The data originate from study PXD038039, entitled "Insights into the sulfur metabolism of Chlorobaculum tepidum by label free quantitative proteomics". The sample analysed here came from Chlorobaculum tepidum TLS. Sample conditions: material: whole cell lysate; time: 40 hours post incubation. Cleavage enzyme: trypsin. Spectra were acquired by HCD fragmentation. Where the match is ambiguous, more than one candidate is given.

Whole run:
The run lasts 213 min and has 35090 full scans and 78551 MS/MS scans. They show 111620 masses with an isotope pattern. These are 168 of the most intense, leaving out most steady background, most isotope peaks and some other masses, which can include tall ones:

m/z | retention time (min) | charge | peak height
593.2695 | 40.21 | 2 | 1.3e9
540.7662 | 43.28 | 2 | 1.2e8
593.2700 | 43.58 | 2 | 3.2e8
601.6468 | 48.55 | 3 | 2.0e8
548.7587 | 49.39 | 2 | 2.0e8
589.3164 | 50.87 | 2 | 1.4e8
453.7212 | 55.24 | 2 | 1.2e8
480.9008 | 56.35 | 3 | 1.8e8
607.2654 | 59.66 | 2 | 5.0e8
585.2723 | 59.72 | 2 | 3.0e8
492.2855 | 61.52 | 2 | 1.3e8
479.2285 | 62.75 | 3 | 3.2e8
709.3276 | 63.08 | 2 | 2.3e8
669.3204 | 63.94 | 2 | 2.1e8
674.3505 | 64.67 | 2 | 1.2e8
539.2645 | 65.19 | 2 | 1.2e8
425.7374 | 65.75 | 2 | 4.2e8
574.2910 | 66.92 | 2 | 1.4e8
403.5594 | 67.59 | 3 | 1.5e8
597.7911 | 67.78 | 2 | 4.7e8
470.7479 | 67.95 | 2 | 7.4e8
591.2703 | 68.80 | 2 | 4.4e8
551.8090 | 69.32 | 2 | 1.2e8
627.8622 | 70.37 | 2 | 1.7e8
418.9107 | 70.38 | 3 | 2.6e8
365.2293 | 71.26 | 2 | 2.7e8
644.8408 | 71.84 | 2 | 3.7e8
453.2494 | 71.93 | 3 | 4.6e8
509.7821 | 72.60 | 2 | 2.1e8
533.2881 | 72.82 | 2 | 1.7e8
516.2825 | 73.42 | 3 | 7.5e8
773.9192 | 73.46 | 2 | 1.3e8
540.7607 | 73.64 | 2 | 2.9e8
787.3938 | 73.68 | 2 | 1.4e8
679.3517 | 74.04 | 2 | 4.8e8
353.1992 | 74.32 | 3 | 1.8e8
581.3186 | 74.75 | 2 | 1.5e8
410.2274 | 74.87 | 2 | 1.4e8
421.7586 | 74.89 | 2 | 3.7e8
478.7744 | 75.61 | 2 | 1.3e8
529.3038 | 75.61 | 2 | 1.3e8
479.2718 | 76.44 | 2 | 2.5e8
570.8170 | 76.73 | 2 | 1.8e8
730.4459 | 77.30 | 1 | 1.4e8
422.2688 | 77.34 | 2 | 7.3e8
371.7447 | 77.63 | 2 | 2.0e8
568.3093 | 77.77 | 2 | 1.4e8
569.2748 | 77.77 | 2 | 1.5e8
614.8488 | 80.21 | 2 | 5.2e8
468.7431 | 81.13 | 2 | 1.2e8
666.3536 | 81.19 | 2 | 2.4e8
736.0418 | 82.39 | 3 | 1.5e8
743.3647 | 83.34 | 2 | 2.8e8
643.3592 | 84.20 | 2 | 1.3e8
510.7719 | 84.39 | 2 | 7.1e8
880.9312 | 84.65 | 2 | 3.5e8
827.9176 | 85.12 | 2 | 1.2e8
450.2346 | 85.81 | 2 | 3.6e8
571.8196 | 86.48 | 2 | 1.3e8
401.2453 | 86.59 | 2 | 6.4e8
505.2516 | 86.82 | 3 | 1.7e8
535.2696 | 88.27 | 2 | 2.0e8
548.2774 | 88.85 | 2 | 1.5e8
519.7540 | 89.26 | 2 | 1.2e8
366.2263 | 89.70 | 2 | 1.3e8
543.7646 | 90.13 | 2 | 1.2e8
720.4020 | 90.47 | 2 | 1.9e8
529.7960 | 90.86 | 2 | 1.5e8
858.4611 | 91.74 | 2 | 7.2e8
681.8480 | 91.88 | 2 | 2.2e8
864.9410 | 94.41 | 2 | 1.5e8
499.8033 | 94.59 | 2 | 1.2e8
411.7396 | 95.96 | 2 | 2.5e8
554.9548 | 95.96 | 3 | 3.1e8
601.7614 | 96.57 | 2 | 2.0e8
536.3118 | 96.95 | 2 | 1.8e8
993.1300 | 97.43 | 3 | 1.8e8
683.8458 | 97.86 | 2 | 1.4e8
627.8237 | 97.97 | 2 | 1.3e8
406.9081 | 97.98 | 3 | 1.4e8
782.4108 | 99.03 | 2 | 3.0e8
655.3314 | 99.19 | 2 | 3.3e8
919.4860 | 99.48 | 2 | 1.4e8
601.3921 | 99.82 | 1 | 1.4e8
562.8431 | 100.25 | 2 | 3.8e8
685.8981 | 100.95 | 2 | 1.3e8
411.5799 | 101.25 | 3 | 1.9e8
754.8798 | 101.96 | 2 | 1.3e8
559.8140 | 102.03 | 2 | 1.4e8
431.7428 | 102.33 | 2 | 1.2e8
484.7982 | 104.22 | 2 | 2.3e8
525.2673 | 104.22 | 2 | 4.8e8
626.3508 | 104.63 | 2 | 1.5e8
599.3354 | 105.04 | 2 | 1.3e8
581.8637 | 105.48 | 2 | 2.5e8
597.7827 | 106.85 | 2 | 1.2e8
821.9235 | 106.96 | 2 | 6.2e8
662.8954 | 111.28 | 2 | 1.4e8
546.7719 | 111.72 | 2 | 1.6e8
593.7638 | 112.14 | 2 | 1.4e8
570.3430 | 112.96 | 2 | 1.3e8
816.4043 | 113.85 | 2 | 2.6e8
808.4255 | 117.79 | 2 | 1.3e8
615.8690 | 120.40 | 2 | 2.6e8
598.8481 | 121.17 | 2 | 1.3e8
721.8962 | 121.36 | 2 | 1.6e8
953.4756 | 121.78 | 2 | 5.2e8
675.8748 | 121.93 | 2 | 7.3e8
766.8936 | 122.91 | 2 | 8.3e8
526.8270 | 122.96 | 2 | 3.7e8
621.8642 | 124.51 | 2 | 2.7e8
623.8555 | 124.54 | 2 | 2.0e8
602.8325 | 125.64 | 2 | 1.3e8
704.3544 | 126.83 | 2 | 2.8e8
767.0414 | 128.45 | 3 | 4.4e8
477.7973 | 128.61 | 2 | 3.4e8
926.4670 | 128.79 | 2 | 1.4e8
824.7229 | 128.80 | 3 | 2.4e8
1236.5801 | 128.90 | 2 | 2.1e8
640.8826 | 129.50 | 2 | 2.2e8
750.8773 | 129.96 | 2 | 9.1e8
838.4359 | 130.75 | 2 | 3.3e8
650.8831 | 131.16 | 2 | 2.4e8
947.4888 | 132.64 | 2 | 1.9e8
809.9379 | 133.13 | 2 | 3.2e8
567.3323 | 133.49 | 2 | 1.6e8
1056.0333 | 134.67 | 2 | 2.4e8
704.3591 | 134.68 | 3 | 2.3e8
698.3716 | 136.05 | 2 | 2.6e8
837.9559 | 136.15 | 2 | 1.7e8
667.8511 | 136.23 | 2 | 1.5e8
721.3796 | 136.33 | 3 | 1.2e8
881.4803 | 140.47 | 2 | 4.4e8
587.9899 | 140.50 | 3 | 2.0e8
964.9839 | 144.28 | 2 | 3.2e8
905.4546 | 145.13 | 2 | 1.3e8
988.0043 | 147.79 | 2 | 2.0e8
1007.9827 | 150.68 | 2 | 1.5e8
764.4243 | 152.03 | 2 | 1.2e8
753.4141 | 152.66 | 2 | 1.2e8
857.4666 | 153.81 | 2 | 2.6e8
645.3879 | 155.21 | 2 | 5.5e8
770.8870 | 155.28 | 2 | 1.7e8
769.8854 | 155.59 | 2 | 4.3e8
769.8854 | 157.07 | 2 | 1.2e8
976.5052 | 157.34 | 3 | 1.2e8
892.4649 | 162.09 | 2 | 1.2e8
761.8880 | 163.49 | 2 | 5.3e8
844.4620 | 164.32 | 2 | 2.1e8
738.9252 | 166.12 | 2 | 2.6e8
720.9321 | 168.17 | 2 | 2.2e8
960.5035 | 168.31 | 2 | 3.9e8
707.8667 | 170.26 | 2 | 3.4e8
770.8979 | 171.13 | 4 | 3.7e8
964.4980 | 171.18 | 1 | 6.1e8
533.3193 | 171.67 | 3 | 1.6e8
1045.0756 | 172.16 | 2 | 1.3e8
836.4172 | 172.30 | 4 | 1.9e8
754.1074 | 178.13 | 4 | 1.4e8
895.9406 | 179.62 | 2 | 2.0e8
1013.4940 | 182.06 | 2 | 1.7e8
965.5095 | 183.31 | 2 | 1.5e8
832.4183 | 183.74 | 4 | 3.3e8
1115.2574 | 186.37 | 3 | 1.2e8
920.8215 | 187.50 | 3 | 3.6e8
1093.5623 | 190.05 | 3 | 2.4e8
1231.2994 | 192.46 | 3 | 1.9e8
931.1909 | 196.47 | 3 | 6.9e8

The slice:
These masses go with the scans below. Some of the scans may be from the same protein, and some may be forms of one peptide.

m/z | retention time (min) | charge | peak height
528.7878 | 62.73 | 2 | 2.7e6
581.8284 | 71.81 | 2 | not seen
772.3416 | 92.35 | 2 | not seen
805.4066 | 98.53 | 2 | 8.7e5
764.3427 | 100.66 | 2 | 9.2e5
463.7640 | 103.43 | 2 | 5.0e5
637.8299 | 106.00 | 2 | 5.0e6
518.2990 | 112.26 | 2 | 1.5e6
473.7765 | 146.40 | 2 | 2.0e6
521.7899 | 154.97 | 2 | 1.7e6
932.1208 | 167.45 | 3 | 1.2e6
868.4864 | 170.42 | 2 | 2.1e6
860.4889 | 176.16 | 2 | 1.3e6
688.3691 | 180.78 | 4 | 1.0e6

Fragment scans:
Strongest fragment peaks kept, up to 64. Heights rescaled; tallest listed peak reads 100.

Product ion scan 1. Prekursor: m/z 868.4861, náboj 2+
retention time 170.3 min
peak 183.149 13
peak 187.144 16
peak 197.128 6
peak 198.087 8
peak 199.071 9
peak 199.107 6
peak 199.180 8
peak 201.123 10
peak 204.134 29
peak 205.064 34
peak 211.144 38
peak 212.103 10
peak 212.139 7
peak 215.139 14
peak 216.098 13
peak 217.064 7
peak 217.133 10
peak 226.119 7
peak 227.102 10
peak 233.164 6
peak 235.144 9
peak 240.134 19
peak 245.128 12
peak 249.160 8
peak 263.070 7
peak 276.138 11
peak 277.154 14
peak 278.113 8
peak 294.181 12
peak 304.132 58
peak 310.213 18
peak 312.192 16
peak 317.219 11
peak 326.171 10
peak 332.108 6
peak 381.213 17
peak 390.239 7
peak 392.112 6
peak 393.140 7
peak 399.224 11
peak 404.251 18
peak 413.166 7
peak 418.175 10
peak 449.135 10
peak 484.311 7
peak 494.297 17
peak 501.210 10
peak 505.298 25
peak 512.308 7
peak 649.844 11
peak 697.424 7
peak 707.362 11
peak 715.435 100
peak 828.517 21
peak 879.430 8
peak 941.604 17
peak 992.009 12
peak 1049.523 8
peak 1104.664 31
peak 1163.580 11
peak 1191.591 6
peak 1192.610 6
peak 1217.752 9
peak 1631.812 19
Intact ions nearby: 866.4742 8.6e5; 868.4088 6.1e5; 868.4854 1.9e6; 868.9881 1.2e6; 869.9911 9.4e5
Annotated peaks:
- y2, 204.13
- y3, 317.22
- y4, 404.25
- y5, 505.30
- y7, 715.44
- y8, 828.52
- y9, 941.60
- y10, 1104.66
- y11, 1217.75
- b2, 205.06
- b3, 304.13
- b4, 418.18
- y7-H2O, 697.42
- b3-CH4SO, 240.13
- b5-H2O, 501.21
- a3, 276.14
- int(LP-CO), 183.15
- int(TL-CO), 187.14
- int(TL-H2O), 197.13
- int(NT-H2O), 198.09
- int(SI), 201.12
- int(LP), 211.14
- int(TL), 215.14
- int(NT), 216.10
- int(LY-CO), 249.16
- int(LY), 277.15
- int(PLT-H2O), 294.18
- int(PLT), 312.19
- int(LYL), 390.24
- int(PLTS), 399.22
- int(PLTSI), 512.31
Putative peptide: M[+15.9949]GVNTLYLLPLTSIGK
Certainty: 99%

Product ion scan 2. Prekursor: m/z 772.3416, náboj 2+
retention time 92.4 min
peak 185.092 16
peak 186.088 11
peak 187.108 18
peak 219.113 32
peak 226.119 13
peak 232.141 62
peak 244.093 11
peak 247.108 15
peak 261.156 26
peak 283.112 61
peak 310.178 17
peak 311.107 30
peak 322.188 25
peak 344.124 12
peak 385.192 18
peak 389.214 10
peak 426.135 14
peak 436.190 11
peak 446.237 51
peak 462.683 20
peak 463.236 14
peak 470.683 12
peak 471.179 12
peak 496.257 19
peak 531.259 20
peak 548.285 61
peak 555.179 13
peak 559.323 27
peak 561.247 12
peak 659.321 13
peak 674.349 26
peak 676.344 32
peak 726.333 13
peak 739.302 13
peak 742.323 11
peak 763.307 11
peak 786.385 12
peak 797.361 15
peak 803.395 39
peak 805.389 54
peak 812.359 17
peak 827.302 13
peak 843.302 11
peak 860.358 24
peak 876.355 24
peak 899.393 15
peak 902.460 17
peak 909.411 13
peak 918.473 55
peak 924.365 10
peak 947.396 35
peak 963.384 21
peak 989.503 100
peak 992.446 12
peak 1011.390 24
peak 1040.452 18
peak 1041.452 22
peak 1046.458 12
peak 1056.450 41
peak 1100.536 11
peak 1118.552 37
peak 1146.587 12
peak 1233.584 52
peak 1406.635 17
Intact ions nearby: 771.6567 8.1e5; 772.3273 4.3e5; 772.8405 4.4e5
Annotated peaks:
- y2, 322.19
- y4, 548.29
- y5, 676.34
- y6, 805.39
- y7, 918.47
- y8, 989.50
- y9, 1118.55
- y10, 1233.58
- b2, 311.11
- b3, 426.14
- b4, 555.18
- b6, 739.30
- y4-NH3, 531.26
- y5-NH3, 659.32
- y9-H2O, 1100.54
- b2-CH4SO, 247.11
- a2, 283.11
Putative peptide: M[+15.9949]YDEALEQPEFR
Certainty: 99%
Probably co-isolated: AGYGSGM[+15.9949]GGGTGAGAGVSVEDIGQGGK/3 at m/z 771.69, with y3 261.16, y4 389.21, y5 446.24, y6 559.32, y7 674.35, y8 803.40, y9 902.46

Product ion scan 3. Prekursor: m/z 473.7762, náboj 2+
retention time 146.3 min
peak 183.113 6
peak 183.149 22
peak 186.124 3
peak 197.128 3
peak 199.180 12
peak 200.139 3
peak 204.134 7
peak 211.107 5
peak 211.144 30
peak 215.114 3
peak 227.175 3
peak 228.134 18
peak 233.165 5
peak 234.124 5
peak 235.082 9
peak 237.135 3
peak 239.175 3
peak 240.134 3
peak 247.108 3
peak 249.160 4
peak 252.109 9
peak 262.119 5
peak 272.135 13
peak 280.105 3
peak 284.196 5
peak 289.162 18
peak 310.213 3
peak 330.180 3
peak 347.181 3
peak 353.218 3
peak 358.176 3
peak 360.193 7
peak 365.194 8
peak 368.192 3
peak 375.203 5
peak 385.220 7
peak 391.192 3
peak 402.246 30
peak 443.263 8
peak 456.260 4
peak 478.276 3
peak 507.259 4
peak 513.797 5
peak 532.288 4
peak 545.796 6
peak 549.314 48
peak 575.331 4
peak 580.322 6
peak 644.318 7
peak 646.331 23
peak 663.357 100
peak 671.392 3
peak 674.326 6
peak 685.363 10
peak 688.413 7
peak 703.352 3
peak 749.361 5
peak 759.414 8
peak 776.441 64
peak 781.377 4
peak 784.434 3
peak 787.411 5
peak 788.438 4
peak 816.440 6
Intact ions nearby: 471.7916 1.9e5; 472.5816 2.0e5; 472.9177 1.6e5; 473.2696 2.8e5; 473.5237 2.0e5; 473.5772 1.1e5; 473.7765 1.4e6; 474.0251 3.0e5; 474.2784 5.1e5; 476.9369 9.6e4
Annotated peaks:
- y2, 289.16
- y3, 402.25
- y4, 549.31
- y5, 663.36
- y6, 776.44
- b3, 284.20
- y2-NH3, 272.14
- y3-NH3, 385.22
- y4-NH3, 532.29
- y5-NH3, 646.33
- y6-NH3, 759.41
- int(LN-CO), 200.14
- int(LN), 228.13
- int(NF-CO), 234.12
- int(NF), 262.12
- int(LNF), 375.20
Putative peptide: GLLNFLNR
Certainty: 99%
Probably co-isolated: ILNHPLIPLVHHGM[+15.9949]VGK/4 at m/z 473.52, with y2 204.13, b2 227.18, b4 478.28, y5 507.26, b5 575.33, y6 644.32, b6 688.41, y7 781.38

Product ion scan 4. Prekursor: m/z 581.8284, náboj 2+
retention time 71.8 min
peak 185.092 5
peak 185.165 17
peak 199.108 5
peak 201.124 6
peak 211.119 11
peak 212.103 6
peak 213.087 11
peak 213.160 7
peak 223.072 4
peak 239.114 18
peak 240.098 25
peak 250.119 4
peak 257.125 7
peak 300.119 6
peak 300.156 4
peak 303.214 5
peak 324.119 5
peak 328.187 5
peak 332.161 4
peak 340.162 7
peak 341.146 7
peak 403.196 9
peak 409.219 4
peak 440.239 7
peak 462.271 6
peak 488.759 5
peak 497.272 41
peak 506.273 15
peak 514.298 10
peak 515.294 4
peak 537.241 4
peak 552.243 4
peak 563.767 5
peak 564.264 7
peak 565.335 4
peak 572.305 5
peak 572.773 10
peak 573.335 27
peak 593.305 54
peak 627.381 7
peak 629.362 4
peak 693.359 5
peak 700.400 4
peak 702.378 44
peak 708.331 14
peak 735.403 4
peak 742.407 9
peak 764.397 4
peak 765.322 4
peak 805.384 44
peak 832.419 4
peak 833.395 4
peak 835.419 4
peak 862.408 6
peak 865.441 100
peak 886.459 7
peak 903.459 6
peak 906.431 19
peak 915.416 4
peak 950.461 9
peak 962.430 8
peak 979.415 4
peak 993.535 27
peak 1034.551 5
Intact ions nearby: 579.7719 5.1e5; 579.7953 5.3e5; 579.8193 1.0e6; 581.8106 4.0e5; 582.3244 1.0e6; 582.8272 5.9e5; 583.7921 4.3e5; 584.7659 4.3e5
Annotated peaks:
- y7, 735.40
- y10, 1034.55
- b6, 572.31
- b8, 832.42
- b9, 903.46
Putative peptide: KGELGSPYAIK
Certainty: 90%
Probably co-isolated: VLDAATGQM[+15.9949]LK/2 at m/z 581.81, with b2 213.16, b3 328.19, y6 693.36, y7 764.40, y9 950.46

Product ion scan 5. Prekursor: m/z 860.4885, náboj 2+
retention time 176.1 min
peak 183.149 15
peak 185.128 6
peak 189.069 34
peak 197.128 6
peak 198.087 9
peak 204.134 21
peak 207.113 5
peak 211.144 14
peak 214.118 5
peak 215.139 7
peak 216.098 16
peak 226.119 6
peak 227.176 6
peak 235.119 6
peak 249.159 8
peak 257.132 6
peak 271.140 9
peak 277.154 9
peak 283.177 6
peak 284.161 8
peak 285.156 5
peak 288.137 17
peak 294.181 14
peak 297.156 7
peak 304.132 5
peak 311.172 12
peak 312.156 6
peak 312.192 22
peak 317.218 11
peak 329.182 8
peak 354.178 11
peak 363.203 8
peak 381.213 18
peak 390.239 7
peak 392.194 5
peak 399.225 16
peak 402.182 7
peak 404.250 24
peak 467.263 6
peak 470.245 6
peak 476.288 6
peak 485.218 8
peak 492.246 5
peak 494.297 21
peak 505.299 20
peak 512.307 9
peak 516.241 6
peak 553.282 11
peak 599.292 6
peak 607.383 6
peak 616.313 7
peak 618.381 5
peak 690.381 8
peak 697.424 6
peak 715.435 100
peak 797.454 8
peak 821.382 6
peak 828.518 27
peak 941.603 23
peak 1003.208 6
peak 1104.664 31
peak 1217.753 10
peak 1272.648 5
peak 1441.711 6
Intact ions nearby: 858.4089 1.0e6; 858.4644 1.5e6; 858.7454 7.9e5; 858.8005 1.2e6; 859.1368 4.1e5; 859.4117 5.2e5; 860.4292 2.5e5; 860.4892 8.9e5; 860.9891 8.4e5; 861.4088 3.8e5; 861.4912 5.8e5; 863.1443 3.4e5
Relative to scan 1, this peptide measures about 16.00 Da lighter. Recurring here: that scan's y3, y4, y5, y7, y8, y9, y10 and y11. Moved by the same mass: that scan's b2 to 189.07, b3 to 288.14, b4 to 402.18.
Annotated peaks:
- y2, 204.13
- y3, 317.22
- y4, 404.25
- y5, 505.30
- y6, 618.38
- y7, 715.44
- y8, 828.52
- y9, 941.60
- y10, 1104.66
- y11, 1217.75
- b2, 189.07
- b3, 288.14
- b4, 402.18
- b6, 616.31
- y7-H2O, 697.42
- b5-H2O, 485.22
- int(LP-CO), 183.15
- int(TL-H2O), 197.13
- int(NT-H2O), 198.09
- int(LP), 211.14
- int(VN), 214.12
- int(TL), 215.14
- int(NT), 216.10
- int(LL), 227.18
- int(LY-CO), 249.16
- int(GVN), 271.14
- int(LY), 277.15
- int(PLT-H2O), 294.18
- int(NTL-H2O), 311.17
- int(PLT), 312.19
- int(NTL), 329.18
- int(LYL), 390.24
- int(PLTS), 399.23
- int(NTLY), 492.25
- int(PLTSI), 512.31
Putative peptide: MGVNTLYLLPLTSIGK
Certainty: 99%

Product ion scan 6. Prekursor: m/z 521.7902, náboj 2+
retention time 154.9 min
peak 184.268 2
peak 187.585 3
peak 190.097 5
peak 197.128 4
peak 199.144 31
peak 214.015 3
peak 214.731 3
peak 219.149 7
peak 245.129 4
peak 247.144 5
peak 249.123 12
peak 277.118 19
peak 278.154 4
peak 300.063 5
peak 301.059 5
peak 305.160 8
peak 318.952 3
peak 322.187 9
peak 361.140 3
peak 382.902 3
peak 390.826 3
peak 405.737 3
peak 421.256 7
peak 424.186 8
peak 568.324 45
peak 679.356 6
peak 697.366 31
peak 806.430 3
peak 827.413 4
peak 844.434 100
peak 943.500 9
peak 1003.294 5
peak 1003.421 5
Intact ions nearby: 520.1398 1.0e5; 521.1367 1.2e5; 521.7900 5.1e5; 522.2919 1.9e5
Annotated peaks:
- y2, 322.19
- y3, 421.26
- y4, 568.32
- y5, 697.37
- y6, 844.43
- y7, 943.50
- b2, 199.14
- y2-NH3, 305.16
- y5-H2O, 679.36
- y6-NH3, 827.41
- int(VF-CO), 219.15
- int(VF), 247.14
- int(FE-CO), 249.12
- int(FE), 277.12
- int(FEF), 424.19
Putative peptide: VVFEFVFR
Certainty: 99%

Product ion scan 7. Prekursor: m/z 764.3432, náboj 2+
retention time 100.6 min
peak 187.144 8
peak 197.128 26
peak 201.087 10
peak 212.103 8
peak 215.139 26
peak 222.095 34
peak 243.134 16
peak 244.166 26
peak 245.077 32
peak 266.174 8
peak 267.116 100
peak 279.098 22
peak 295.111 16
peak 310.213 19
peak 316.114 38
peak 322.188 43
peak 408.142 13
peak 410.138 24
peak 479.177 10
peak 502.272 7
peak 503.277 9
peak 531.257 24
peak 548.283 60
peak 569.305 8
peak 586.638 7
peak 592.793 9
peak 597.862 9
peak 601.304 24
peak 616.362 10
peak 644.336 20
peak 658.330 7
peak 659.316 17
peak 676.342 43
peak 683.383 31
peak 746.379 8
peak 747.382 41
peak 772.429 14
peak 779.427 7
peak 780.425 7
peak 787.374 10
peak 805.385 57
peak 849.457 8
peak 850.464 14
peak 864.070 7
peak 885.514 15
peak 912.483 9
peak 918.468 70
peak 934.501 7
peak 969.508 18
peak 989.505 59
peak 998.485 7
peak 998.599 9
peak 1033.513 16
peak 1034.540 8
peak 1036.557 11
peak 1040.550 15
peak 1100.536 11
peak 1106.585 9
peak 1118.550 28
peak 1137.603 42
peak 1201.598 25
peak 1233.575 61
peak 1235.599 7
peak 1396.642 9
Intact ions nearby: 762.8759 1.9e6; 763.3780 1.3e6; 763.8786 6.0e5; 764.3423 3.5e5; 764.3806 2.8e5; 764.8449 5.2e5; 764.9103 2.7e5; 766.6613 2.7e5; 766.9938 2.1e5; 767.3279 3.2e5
Against scan 2, this peptide measures about 16.00 Da lighter. Recurring here: scan 2's y2, y4, y5, y6, y7, y8, y9 and y10. Moved by the same mass: that scan's b2 to 295.11, b3 to 410.14.
Annotated peaks:
- y2, 322.19
- y4, 548.28
- y5, 676.34
- y6, 805.39
- y7, 918.47
- y8, 989.51
- y9, 1118.55
- y10, 1233.58
- y11, 1396.64
- b2, 295.11
- b3, 410.14
- y4-NH3, 531.26
- y5-H2O, 658.33
- y5-NH3, 659.32
- y6-H2O, 787.37
- y9-H2O, 1100.54
- a2, 267.12
- int(EA), 201.09
- int(LE-CO), 215.14
- int(LE), 243.13
- int(DE), 245.08
- int(YD), 279.10
- int(DEA), 316.11
- int(YDE), 408.14
- int(YDEA), 479.18
Putative peptide: MYDEALEQPEFR
Certainty: 99%

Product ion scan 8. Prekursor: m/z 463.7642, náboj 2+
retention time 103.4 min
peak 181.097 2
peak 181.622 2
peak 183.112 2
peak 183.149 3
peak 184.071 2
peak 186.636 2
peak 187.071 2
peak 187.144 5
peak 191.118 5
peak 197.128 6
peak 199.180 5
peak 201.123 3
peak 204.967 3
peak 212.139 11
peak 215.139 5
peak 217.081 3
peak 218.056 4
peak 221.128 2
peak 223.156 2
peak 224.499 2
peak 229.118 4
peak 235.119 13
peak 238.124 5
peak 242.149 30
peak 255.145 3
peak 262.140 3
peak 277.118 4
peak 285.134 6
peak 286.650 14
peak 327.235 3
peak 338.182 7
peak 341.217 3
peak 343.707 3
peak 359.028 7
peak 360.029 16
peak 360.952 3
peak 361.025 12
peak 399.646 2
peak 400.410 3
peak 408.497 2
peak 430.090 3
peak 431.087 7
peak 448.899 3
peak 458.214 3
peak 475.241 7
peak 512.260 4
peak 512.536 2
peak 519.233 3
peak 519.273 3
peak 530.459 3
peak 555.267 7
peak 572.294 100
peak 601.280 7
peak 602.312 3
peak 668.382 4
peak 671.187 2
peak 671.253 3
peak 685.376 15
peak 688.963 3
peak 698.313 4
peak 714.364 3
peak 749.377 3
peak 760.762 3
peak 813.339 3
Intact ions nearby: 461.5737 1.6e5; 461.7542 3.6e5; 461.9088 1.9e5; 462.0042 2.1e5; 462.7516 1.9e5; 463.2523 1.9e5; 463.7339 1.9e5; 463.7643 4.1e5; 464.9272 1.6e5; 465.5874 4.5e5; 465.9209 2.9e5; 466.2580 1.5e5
Annotated peaks:
- y2, 338.18
- y3, 475.24
- y4, 572.29
- y4²⁺, 286.65
- y5, 685.38
- b3, 242.15
- y3-NH3, 458.21
- y4-NH3, 555.27
- int(PH), 235.12
Putative peptide: AGIIPHYR
Certainty: 95%

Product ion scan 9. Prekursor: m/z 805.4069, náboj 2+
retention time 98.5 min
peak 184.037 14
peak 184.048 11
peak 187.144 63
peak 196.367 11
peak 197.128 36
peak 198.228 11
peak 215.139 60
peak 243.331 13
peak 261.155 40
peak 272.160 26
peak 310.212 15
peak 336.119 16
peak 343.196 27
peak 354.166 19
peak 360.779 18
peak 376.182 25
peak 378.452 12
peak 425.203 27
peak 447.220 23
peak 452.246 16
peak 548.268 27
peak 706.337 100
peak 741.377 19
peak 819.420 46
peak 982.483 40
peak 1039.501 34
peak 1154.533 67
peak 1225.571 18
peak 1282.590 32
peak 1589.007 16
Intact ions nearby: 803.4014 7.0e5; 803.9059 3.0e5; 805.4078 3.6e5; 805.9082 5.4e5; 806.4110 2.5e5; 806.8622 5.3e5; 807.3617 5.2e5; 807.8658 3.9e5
Annotated peaks:
- y3, 261.16
- y4, 376.18
- y5, 447.22
- y6, 548.27
- y8, 706.34
- y9, 819.42
- y10, 982.48
- y11, 1039.50
- y12, 1154.53
- y13, 1225.57
- y14, 1282.59
- b2, 215.14
- b2-H2O, 197.13
- b3-H2O, 310.21
- a2, 187.14
- int(TLG), 272.16
- int(N[+0.9840]GY), 336.12
- int(TLGA), 343.20
Putative peptide: ITLGAN[+0.9840]GYIGTTADGGK
Certainty: 99%

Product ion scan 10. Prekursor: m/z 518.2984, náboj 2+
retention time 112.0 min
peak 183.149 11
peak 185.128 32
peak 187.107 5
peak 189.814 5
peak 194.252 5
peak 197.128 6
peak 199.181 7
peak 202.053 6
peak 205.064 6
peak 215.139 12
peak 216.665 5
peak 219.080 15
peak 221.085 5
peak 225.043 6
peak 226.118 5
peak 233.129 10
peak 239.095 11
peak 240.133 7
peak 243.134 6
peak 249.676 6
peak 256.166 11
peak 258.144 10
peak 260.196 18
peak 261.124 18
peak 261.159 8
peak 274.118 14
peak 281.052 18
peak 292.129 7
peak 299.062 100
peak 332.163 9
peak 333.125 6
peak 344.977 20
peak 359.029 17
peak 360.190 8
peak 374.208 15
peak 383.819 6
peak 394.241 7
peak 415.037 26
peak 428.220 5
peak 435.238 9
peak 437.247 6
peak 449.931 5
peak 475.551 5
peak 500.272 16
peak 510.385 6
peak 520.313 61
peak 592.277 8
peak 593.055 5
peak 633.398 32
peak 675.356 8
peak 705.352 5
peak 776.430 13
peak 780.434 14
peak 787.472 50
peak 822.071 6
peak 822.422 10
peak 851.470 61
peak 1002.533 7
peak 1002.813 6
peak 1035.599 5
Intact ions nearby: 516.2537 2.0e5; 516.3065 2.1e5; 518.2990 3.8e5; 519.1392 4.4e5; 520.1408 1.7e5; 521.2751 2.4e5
Annotated peaks:
- y2, 260.20
- y4, 520.31
- y5, 633.40
- y6, 780.43
- y7, 851.47
- b2, 185.13
- b3, 256.17
- y7-CH4SO, 787.47
- p, 1035.60
- int(IAM[+15.9949]), 332.16
- int(LPY), 374.21
Putative peptide: AIAM[+15.9949]LPYIK
Certainty: 99%

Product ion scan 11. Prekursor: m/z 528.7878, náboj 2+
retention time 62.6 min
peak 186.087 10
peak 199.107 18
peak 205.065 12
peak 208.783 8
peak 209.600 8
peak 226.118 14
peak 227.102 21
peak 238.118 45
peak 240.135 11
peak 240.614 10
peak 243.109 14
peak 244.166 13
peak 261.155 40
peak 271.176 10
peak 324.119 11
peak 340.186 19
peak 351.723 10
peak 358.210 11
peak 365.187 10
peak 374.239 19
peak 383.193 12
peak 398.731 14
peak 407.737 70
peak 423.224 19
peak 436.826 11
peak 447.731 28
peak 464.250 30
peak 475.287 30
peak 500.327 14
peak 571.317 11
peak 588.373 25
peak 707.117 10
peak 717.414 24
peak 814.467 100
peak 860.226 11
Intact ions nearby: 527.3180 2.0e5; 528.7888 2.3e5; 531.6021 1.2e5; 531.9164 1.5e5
Annotated peaks:
- y2, 261.16
- y3, 374.24
- y4, 475.29
- y5, 588.37
- y6, 717.41
- y7, 814.47
- y7²⁺, 407.74
- b3, 243.11
- y7-H2O²⁺, 398.73
- int(AN), 186.09
- int(PE-CO), 199.11
- int(PE), 227.10
- int(PEL), 340.19
Putative peptide: GANPELTINK
Certainty: 99%

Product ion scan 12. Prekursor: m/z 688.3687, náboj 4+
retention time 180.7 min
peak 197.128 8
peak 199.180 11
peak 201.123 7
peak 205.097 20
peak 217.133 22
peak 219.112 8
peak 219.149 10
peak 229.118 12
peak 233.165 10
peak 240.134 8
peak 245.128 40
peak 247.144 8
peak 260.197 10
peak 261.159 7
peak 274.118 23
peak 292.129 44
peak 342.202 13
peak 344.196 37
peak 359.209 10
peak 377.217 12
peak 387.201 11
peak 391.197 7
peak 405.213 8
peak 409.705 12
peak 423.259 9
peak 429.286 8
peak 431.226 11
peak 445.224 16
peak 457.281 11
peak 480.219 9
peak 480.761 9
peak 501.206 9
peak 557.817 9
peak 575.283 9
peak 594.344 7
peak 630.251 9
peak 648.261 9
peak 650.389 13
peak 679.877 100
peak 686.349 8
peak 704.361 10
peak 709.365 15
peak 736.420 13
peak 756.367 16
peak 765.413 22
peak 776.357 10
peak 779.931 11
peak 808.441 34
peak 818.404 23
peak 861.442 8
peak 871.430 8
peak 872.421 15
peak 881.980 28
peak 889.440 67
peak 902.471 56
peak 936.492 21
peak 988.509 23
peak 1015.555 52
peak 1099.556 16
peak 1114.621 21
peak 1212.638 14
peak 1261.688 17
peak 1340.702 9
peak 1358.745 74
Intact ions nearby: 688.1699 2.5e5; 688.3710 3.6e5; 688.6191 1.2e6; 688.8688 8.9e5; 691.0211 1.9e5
Annotated peaks:
- y2, 260.20
- y3, 423.26
- y5, 650.39
- y6, 765.41
- y7, 902.47
- y8, 1015.56
- y9, 1114.62
- y9²⁺, 557.82
- y10, 1261.69
- y11, 1358.75
- y11²⁺, 679.88
- y12²⁺, 736.42
- y13²⁺, 779.93
- y14²⁺, 808.44
- y15²⁺, 881.98
- b6, 704.36
- b7, 818.40
- b7²⁺, 409.71
- b8, 889.44
- b8²⁺, 445.22
- b9, 988.51
- b6-H2O, 686.35
- b8-H2O, 871.43
- b8-NH3, 872.42
- a8, 861.44
- int(SL), 201.12
- int(GF), 205.10
- int(PF-CO), 217.13
- int(VF-CO), 219.15
- int(PF), 245.13
- int(VF), 247.14
- int(QY), 292.13
- int(PFV), 344.20
- int(VQY), 391.20
- int(QYI), 405.21
- int(LPFV), 457.28
- int(HDVQ), 480.22
- int(PFVIHD), 709.37
Putative peptide: LKEEGFNAVFGSLPFVIHDVQYIK
Certainty: 99%

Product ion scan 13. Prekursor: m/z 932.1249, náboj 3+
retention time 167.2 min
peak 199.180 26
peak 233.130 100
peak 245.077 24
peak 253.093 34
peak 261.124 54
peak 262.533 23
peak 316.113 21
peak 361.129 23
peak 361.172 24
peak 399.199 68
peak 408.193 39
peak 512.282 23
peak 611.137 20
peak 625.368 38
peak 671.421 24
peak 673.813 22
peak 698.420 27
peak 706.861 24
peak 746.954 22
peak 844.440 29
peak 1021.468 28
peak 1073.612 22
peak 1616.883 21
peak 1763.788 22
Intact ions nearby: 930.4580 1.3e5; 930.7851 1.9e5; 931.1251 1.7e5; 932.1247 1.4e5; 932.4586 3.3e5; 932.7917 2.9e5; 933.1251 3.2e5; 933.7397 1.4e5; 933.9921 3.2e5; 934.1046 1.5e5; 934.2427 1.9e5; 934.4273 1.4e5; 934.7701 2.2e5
Annotated peaks: no assignments
Putative peptide: none found

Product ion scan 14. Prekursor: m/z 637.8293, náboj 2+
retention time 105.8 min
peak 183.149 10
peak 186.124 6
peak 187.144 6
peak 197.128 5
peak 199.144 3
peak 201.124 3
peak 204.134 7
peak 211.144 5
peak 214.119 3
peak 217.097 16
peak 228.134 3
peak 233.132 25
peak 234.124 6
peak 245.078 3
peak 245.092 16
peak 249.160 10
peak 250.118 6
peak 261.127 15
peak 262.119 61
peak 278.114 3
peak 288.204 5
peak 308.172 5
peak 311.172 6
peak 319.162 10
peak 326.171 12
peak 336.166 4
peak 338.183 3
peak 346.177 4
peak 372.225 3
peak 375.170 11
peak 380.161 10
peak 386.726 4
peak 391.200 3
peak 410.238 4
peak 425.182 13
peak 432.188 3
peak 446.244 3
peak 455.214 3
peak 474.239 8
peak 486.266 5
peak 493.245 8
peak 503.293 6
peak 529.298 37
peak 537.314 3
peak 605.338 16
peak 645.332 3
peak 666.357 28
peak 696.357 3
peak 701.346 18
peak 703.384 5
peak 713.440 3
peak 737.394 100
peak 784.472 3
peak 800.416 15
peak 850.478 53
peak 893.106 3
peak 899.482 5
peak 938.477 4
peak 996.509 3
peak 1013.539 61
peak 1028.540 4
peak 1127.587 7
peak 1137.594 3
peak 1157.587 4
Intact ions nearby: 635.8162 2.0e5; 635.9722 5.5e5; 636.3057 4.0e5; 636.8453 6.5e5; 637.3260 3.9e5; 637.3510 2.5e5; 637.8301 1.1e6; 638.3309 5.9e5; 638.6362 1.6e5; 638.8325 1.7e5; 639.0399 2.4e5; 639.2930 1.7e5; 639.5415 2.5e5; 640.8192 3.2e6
Annotated peaks:
- y2, 288.20
- y4, 503.29
- y5, 666.36
- y6, 737.39
- y7, 850.48
- y8, 1013.54
- y9, 1127.59
- b2, 262.12
- b3, 425.18
- y3-NH3, 372.23
- y4-NH3, 486.27
- y8-NH3, 996.51
- b2-NH3, 245.09
- a2, 234.12
- int(NY-CO), 250.12
- int(NY), 278.11
- int(NYI), 391.20
Putative peptide: FNYIAYNTIR
Certainty: 99%
Probably co-isolated: M[+15.9949]LNVVGDPIDGK/2 at m/z 637.33, with y2 204.13, b2 261.13, y3 319.16, b3 375.17, b4 474.24, y5 529.30, y7 701.35, y8 800.42, y9 899.48

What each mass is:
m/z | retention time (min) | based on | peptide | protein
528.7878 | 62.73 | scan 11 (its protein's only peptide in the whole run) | GANPELTINK | Lipoprotein (Q8KCN3) (rests on one peptide)
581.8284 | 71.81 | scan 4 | KGELGSPYAIK | Alpha-amylase family protein (Q8KDR8)
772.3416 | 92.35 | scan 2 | M[+15.9949]YDEALEQPEFR | Alpha-amylase family protein (Q8KDR8)
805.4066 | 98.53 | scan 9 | ITLGAN[+0.9840]GYIGTTADGGK | Alpha-amylase family protein (Q8KDR8)
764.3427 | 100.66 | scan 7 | MYDEALEQPEFR | Alpha-amylase family protein (Q8KDR8)
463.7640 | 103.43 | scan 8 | AGIIPHYR | Alpha-amylase family protein (Q8KDR8)
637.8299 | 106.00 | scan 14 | FNYIAYNTIR | Alpha-amylase family protein (Q8KDR8)
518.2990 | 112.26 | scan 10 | AIAM[+15.9949]LPYIK | Alpha-amylase family protein (Q8KDR8)
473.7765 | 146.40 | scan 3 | GLLNFLNR | Alpha-amylase family protein (Q8KDR8)
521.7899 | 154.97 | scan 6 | VVFEFVFR | Alpha-amylase family protein (Q8KDR8)
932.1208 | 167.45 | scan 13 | unassigned | -
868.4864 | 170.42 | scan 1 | M[+15.9949]GVNTLYLLPLTSIGK | Alpha-amylase family protein (Q8KDR8)
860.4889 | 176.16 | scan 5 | MGVNTLYLLPLTSIGK | Alpha-amylase family protein (Q8KDR8)
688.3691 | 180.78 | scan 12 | LKEEGFNAVFGSLPFVIHDVQYIK | Alpha-amylase family protein (Q8KDR8)

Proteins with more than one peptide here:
- Scans 1, 2, 3, 4, 5, 6, 7, 8, 9, 10, 12 and 14: 10 peptides of Alpha-amylase family protein (CT0977, Q8KDR8). These scans cover residues 76-84, 86-101, 105-115, 151-158, 229-245, 278-299, 308-315 and 363-394 of its 602 residues.